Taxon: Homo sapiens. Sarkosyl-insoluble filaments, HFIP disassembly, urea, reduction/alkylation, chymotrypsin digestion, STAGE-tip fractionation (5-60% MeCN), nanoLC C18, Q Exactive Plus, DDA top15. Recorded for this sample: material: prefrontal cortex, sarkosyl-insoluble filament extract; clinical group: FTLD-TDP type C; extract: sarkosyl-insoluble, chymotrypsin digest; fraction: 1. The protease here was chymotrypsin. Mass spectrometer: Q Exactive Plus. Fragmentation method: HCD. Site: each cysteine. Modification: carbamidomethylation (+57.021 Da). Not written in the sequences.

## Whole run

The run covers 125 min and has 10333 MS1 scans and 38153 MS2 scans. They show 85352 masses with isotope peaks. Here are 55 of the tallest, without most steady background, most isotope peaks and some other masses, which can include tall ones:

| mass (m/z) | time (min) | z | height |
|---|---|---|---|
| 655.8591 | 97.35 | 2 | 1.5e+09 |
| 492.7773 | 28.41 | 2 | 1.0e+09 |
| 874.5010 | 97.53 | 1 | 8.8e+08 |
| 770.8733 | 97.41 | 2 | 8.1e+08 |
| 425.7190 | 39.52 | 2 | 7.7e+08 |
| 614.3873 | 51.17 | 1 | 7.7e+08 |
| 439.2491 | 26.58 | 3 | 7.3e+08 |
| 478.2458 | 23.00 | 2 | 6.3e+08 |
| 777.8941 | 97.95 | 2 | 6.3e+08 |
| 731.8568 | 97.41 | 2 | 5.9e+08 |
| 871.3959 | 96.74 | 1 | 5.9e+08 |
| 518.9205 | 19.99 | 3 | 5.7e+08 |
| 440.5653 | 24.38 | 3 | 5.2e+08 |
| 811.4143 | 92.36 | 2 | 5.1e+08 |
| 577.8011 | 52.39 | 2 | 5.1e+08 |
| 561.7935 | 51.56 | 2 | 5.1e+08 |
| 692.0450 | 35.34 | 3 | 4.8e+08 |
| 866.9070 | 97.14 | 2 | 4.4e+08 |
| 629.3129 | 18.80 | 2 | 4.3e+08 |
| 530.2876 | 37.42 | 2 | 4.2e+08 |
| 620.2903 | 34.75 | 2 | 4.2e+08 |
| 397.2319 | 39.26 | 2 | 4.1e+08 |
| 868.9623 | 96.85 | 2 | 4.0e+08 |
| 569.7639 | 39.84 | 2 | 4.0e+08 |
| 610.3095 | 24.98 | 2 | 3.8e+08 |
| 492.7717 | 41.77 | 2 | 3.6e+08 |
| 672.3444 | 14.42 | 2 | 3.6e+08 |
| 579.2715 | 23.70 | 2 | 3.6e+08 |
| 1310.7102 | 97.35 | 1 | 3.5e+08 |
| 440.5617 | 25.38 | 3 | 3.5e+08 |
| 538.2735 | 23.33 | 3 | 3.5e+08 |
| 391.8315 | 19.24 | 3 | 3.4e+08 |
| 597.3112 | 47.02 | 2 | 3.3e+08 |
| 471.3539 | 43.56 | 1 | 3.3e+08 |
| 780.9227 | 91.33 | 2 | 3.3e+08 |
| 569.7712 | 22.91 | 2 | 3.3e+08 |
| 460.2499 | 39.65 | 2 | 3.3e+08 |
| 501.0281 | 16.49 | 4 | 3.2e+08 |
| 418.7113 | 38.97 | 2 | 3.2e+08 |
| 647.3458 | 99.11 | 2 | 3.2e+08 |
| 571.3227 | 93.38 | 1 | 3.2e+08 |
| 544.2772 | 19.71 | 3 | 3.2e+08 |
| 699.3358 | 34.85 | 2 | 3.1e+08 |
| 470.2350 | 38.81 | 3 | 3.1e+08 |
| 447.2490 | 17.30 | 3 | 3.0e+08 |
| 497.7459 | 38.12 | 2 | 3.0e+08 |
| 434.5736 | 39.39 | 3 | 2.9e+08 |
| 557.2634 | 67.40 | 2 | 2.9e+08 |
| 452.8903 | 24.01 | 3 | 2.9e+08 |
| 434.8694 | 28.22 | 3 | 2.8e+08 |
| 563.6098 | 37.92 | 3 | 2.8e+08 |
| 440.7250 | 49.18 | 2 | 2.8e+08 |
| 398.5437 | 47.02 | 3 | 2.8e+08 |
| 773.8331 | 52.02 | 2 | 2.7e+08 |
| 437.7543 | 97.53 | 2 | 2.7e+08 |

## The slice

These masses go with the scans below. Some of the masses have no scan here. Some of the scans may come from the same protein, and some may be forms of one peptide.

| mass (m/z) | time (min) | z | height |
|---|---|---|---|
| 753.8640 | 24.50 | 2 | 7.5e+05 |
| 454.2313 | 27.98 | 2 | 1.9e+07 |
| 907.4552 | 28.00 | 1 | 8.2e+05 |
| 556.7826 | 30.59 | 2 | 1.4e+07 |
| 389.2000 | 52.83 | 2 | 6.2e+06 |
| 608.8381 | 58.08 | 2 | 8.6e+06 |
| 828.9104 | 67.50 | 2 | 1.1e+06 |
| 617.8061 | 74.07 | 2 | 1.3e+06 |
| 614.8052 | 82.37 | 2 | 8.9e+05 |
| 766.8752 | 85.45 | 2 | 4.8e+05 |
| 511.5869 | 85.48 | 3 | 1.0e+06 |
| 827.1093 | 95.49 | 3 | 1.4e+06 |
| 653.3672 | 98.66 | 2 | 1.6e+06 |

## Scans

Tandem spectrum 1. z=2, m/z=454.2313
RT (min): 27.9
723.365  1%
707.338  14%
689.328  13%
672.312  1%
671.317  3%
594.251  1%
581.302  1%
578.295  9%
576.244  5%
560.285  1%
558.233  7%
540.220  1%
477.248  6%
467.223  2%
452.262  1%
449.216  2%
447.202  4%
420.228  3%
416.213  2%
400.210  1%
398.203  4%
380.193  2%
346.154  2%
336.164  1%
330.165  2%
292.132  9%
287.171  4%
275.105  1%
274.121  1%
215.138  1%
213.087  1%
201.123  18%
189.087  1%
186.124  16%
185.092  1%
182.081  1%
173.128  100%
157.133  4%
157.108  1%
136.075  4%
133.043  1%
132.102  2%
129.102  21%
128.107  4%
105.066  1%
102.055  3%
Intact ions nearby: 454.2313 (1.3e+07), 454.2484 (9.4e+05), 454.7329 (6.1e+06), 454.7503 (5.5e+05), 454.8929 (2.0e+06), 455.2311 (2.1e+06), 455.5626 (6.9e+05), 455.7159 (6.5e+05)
Annotated peaks: 102.06 -> imm E, 132.10 -> y1, 133.04 -> imm C(cam), 173.13 -> a2, 186.12 -> int(GK), 201.12 -> b2, 274.12 -> y2-18, 287.17 -> int(TGK), 292.13 -> y2, 330.17 -> b3, 346.15 -> int(GKC), 416.21 -> int(ETGK), 420.23 -> y3, 447.20 -> int(TGKC), 477.25 -> y4, 560.29 -> y5-18, 578.30 -> y5, 689.33 -> y6-18, 707.34 -> y6
Suggested sequence: SIETGKCL
ID confidence: 99%
Could also be: none
From: WD repeat-containing protein 37 (WDR37, Q9Y2I8)

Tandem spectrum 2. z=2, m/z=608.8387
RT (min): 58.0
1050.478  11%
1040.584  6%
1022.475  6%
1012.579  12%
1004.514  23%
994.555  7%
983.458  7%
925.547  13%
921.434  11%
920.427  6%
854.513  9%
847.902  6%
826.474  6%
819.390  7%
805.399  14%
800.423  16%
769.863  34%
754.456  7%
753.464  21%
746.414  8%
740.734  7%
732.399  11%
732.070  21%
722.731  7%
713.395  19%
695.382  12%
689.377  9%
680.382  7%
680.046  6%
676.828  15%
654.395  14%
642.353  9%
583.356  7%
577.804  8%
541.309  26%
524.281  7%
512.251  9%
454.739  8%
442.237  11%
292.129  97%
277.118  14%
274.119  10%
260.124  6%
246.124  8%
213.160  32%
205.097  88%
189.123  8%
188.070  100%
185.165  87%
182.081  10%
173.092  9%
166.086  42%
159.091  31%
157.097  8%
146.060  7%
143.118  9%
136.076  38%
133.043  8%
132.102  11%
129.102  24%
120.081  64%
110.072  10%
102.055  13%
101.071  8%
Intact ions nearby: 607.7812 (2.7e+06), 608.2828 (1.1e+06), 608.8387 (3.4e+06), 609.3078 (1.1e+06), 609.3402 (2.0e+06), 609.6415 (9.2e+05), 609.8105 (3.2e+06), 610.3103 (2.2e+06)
Annotated peaks: 101.07 -> imm Q, 159.09 -> imm W, 185.17 -> a2, 205.10 -> y1, 213.16 -> b2, 260.12 -> int(TAS), 274.12 -> y2-18, 292.13 -> y2, 583.36 -> b6, 654.40 -> b7, 753.46 -> b8, 854.51 -> b9, 925.55 -> b10, 1004.51 -> y10, 1012.58 -> b11
Suggested sequence: LVGGKQAVTASW
ID confidence: 99%
Could also be: none
From: WD repeat-containing protein 37 (WDR37, Q9Y2I8)

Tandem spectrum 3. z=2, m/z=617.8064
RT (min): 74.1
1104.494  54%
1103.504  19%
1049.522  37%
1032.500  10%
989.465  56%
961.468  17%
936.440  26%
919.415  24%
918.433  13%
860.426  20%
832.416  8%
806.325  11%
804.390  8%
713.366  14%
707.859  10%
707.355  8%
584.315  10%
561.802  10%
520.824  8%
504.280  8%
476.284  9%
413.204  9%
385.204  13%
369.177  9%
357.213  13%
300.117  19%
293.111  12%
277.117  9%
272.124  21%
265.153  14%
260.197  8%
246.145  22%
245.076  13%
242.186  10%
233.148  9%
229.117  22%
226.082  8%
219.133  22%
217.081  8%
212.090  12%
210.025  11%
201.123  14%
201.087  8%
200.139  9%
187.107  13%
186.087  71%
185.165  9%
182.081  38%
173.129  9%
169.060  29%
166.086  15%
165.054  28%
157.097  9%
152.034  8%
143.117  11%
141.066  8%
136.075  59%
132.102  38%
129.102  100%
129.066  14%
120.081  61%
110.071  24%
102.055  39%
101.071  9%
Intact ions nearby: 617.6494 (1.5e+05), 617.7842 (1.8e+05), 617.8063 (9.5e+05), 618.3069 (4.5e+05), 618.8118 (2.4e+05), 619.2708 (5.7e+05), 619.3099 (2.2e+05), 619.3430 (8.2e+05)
Annotated peaks: 101.07 -> imm Q, 102.06 -> imm E, 120.08 -> imm F, 132.10 -> y1, 169.06 -> b2-17, 186.09 -> b2, 229.12 -> y2-17, 246.15 -> y2, 584.32 -> b5, 713.37 -> b6, 860.43 -> b7, 918.43 -> y7-18, 919.42 -> y7-17, 936.44 -> y7, 961.47 -> a8, 989.47 -> b8, 1032.50 -> y8-17, 1049.52 -> y8, 1103.50 -> b9
Suggested sequence: GQIEREFENL
ID confidence: 99%
Could also be: none
From: WD repeat-containing protein 37 (WDR37, Q9Y2I8)

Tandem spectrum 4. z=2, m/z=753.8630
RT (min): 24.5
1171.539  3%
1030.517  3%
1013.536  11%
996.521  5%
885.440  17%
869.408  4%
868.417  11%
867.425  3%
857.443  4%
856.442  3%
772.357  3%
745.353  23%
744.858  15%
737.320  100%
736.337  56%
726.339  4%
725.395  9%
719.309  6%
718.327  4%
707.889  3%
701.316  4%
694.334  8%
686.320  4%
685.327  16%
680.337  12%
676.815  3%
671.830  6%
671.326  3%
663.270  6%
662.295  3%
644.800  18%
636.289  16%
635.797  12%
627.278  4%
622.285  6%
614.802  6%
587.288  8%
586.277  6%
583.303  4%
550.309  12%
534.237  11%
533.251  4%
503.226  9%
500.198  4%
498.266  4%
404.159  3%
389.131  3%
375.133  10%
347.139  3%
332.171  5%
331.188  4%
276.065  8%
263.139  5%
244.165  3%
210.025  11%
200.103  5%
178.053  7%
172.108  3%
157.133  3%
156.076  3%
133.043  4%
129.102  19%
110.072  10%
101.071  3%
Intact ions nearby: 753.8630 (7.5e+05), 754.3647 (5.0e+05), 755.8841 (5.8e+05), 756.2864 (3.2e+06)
Annotated peaks: no assignments
Suggested sequence: unassigned

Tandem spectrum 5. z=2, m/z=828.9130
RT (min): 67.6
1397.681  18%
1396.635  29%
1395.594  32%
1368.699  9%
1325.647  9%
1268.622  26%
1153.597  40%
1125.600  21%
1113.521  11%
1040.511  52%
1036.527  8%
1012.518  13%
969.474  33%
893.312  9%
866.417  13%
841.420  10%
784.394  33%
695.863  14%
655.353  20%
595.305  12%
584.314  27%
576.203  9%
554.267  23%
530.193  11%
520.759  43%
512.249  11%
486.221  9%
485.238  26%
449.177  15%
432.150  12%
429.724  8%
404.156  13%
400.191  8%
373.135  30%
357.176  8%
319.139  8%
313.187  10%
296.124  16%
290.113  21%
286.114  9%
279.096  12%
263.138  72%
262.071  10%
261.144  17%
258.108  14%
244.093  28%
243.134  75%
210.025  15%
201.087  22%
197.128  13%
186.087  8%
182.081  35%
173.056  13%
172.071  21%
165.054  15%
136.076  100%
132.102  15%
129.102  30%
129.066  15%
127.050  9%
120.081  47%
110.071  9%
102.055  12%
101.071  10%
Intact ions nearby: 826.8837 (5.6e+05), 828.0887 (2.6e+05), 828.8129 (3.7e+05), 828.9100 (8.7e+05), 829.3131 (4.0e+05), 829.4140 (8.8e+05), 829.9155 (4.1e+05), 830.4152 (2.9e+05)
Annotated peaks: 101.07 -> imm Q, 102.06 -> imm E, 132.10 -> y1, 243.13 -> y2-18, 244.09 -> b2, 258.11 -> int(AEG), 261.14 -> y2, 313.19 -> int(QAI), 357.18 -> int(AIDG), 373.14 -> int(DGAE), 400.19 -> b3, 485.24 -> b9^2, 486.22 -> y5-18, 512.25 -> b10-17^2, 520.76 -> b10^2, 584.31 -> b5, 655.35 -> b6, 784.39 -> b7, 841.42 -> b8, 969.47 -> b9, 1012.52 -> a10, 1040.51 -> b10, 1125.60 -> a11, 1153.60 -> b11, 1268.62 -> b12, 1325.65 -> b13
Suggested sequence: NERLAAEGQAIDGAEL
ID confidence: 99%
Could also be: none
From: WD repeat-containing protein 37 (WDR37, Q9Y2I8)

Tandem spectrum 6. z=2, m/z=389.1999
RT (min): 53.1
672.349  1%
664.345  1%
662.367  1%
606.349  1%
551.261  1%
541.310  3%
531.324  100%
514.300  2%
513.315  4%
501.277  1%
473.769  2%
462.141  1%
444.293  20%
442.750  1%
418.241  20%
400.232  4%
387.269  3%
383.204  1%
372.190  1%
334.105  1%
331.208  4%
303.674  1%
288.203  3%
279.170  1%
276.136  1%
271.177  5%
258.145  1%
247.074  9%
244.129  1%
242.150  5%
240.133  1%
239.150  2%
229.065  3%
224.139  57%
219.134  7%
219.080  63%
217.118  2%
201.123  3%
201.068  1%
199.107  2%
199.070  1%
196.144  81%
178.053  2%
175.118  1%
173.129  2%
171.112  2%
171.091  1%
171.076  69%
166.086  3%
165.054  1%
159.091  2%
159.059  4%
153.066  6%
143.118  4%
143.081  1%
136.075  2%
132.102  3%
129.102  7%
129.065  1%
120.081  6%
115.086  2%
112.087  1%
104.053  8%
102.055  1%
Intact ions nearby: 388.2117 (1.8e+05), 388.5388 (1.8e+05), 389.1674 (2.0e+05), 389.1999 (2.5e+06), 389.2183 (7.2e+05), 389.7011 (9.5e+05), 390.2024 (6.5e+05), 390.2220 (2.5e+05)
Annotated peaks: 104.05 -> imm M, 112.09 -> imm R-17, 132.10 -> y1, 219.08 -> a2, 229.07 -> b2-18, 244.13 -> int(SGV), 247.07 -> b2, 271.18 -> y2-17, 288.20 -> y2, 334.11 -> b3, 387.27 -> y3, 400.23 -> int(SGVR), 444.29 -> y4, 513.32 -> y5-18, 514.30 -> y5-17, 531.32 -> y5, 662.37 -> y6
Suggested sequence: DMSGVRL
ID confidence: 99%
Could also be: none
From: WD repeat-containing protein 37 (WDR37, Q9Y2I8)

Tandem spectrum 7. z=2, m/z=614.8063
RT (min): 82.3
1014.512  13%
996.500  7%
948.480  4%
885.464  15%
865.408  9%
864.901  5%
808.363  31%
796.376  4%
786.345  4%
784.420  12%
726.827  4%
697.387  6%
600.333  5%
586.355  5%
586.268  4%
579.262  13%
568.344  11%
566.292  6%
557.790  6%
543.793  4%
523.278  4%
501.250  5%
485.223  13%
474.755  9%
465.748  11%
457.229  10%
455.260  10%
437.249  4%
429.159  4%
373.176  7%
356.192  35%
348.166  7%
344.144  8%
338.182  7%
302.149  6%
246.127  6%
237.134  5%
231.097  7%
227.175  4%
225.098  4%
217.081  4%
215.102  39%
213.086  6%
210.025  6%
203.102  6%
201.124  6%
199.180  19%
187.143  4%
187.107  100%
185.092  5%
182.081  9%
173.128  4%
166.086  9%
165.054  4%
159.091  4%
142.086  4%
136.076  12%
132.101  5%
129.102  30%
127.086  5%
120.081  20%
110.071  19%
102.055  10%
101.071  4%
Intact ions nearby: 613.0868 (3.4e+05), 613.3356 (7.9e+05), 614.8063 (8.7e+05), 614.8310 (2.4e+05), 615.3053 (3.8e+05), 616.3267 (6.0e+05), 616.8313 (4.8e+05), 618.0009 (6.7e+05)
Annotated peaks: 102.06 -> imm E, 110.07 -> imm H, 132.10 -> y1, 187.11 -> a2, 201.12 -> y2-18, 203.10 -> int(ET-28), 213.09 -> int(ET-18), 215.10 -> b2, 217.08 -> int(SE), 225.10 -> int(HS), 231.10 -> int(ET), 237.13 -> int(VH), 338.18 -> y3-18, 344.14 -> b3, 356.19 -> y3, 437.25 -> y4-18, 455.26 -> y4, 568.34 -> y5, 697.39 -> y6, 784.42 -> y7, 885.46 -> y8, 996.50 -> y9-18, 1014.51 -> y9
Suggested sequence: DVETSELVHSL
ID confidence: 99%
Could also be: none
From: WD repeat-containing protein 37 (WDR37, Q9Y2I8)

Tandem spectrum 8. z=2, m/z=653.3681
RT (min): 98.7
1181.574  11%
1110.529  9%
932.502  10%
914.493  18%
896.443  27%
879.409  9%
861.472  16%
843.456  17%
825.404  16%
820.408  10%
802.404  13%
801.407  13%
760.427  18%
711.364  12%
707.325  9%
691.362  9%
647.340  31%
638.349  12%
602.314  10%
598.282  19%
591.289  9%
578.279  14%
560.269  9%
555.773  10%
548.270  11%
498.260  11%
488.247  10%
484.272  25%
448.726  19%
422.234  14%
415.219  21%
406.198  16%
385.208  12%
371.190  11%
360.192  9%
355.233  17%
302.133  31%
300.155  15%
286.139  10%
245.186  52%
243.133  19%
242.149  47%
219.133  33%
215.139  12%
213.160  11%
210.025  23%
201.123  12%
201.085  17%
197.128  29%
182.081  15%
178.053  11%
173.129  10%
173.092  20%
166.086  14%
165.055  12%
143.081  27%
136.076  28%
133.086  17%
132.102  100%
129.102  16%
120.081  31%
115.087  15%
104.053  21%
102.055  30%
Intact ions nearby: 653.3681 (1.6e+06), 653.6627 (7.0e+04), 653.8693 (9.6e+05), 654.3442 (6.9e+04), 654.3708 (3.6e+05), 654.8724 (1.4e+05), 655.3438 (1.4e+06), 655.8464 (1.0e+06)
Annotated peaks: 102.06 -> imm E, 115.09 -> a2, 132.10 -> y1, 136.08 -> imm Y, 143.08 -> b2, 242.15 -> b3, 245.19 -> y2, 302.13 -> int(TAE), 355.23 -> b4, 406.20 -> int(LEY), 415.22 -> int(LTAE), 484.27 -> b5, 647.34 -> b6, 760.43 -> b7, 843.46 -> b8-18, 861.47 -> b8, 914.49 -> b9-18, 932.50 -> b9
Suggested sequence: AAVLEYLTAEIL
ID confidence: 99%
Could also be: none
From: Core histone macro-H2A.1 (MACROH2A1, O75367) (or a close relative)

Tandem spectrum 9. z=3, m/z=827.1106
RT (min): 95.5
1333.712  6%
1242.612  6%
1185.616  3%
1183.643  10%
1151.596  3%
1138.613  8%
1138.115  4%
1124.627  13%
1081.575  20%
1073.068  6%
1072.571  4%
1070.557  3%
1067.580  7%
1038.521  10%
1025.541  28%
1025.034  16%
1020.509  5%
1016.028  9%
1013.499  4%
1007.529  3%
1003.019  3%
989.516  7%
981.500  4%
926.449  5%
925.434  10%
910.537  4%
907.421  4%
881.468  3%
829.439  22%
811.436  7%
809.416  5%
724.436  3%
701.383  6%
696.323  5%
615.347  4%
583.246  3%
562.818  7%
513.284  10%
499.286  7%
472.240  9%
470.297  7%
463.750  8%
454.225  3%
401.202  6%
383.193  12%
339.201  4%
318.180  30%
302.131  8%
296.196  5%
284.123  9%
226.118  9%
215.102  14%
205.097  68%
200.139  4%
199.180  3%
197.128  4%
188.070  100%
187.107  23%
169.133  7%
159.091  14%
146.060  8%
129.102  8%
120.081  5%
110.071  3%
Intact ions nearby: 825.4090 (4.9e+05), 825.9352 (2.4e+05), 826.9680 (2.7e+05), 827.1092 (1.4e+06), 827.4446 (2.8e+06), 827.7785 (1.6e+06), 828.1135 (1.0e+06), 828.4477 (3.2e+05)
Annotated peaks: 110.07 -> imm H, 159.09 -> imm W, 169.13 -> int(PV-28), 187.11 -> a2, 197.13 -> int(PV), 200.14 -> int(AK), 205.10 -> y1, 215.10 -> b2, 226.12 -> int(QP), 284.12 -> b3-18, 296.20 -> int(PVV), 302.13 -> b3, 318.18 -> y2, 383.19 -> b4-18, 401.20 -> b4, 454.23 -> b5-18, 463.75 -> b9^2, 472.24 -> b5, 513.28 -> b10^2, 562.82 -> b11^2, 701.38 -> b7, 811.44 -> b8-18, 829.44 -> b8, 881.47 -> y17-17^2, 989.52 -> b20^2, 1013.50 -> y9, 1016.03 -> b21-18^2, 1025.03 -> b21^2, 1025.54 -> b21^2 13C, 1072.57 -> b22-18^2, 1073.07 -> b22-17^2, 1081.58 -> b22^2, 1124.63 -> b11, 1138.12 -> b23^2, 1138.61 -> b23^2 13C, 1242.61 -> y12
Suggested sequence: DVSVAKTQPVVLGTASADHTALLW
ID confidence: 99%
Could also be: none
From: WD repeat-containing protein 37 (WDR37, Q9Y2I8)

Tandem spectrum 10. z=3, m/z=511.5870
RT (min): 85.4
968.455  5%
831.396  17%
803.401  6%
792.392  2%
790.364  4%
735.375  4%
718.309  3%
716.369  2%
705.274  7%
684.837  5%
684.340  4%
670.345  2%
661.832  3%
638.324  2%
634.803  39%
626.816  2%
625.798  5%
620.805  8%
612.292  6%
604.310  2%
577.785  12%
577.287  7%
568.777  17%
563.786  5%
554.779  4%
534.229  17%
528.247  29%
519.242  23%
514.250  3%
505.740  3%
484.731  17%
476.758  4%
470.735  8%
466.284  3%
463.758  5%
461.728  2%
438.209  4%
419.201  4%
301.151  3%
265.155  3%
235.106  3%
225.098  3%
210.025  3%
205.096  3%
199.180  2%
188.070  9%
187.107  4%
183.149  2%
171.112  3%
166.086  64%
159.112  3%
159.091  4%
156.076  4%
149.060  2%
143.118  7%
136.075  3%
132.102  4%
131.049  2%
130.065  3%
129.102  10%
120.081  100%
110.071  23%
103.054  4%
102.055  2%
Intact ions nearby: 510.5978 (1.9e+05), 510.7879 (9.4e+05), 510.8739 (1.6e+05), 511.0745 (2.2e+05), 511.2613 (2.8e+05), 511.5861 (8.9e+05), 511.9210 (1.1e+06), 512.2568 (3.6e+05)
Annotated peaks: 110.07 -> imm H, 120.08 -> imm F, 159.11 -> int(SV-28), 166.09 -> y1, 187.11 -> int(SV), 225.10 -> int(HS), 235.11 -> a2, 265.16 -> y2, 301.15 -> int(SVN), 419.20 -> b3, 438.21 -> int(HSVN), 484.73 -> b8^2, 519.24 -> b9-18^2, 528.25 -> b9^2, 534.23 -> b4, 568.78 -> b10-18^2, 577.79 -> b10^2, 625.80 -> b11-18^2, 634.80 -> b11^2, 684.34 -> b12^2, 684.84 -> b12^2 13C, 718.31 -> b6, 803.40 -> a7, 831.40 -> b7, 968.46 -> b8
Suggested sequence: DFRDPSIHSVNVF
ID confidence: 99%
Could also be: none
From: WD repeat-containing protein 37 (WDR37, Q9Y2I8)

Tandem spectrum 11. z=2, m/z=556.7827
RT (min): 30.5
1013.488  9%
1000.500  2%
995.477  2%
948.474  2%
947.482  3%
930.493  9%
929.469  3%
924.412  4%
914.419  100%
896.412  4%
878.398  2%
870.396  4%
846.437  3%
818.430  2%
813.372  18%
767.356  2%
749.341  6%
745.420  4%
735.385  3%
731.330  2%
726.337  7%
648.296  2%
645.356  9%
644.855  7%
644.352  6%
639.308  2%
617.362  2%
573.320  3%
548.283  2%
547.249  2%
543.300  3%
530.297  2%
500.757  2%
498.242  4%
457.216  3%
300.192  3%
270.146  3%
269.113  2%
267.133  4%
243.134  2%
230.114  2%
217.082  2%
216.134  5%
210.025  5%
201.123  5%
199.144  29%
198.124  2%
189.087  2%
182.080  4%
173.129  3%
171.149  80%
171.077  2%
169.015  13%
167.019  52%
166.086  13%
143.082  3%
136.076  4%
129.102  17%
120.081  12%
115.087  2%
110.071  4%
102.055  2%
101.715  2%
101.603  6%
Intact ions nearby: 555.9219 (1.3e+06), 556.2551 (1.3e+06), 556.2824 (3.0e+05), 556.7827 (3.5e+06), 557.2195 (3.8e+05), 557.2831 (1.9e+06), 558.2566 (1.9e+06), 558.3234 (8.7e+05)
Annotated peaks: 120.08 -> imm F, 166.09 -> y1, 171.08 -> int(TS-18), 171.15 -> a2, 173.13 -> int(VT-28), 189.09 -> int(TS), 199.14 -> b2, 201.12 -> int(VT), 217.08 -> int(DT), 267.13 -> y2, 300.19 -> b3, 498.24 -> y9-18^2, 639.31 -> y5, 726.34 -> y6, 813.37 -> y7, 818.43 -> a8, 846.44 -> b8, 896.41 -> y8-18, 914.42 -> y8, 929.47 -> b9-18, 947.48 -> b9, 995.48 -> y9-18, 1013.49 -> y9
Suggested sequence: VVTSSRDTTF
ID confidence: 99%
Could also be: none
From: WD repeat-containing protein 37 (WDR37, Q9Y2I8)

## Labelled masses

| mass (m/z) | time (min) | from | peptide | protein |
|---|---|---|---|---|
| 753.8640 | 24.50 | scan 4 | unknown | - |
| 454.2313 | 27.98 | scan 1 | SIETGKCL | WDR37 |
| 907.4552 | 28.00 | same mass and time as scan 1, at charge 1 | SIETGKCL | WDR37 |
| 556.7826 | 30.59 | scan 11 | VVTSSRDTTF | WDR37 |
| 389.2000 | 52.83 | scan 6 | DMSGVRL | WDR37 |
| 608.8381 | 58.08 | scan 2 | LVGGKQAVTASW | WDR37 |
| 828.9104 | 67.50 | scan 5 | NERLAAEGQAIDGAEL | WDR37 |
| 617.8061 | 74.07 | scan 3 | GQIEREFENL | WDR37 |
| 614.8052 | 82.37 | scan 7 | DVETSELVHSL | WDR37 |
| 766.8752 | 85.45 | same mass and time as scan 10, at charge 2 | DFRDPSIHSVNVF | WDR37 |
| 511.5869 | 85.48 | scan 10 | DFRDPSIHSVNVF | WDR37 |
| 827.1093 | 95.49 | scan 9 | DVSVAKTQPVVLGTASADHTALLW | WDR37 |
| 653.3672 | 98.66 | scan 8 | AAVLEYLTAEIL | MACROH2A1 (or a close relative) |

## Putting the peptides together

- Scans 1, 2, 3, 5, 6, 7, 9, 10 and 11: 9 peptides of WD repeat-containing protein 37 (WDR37, Q9Y2I8). These scans cover residues 63-72, 87-102, 161-192, 290-301, 309-319, 338-347, 351-363 and 436-442 of its 494 residues.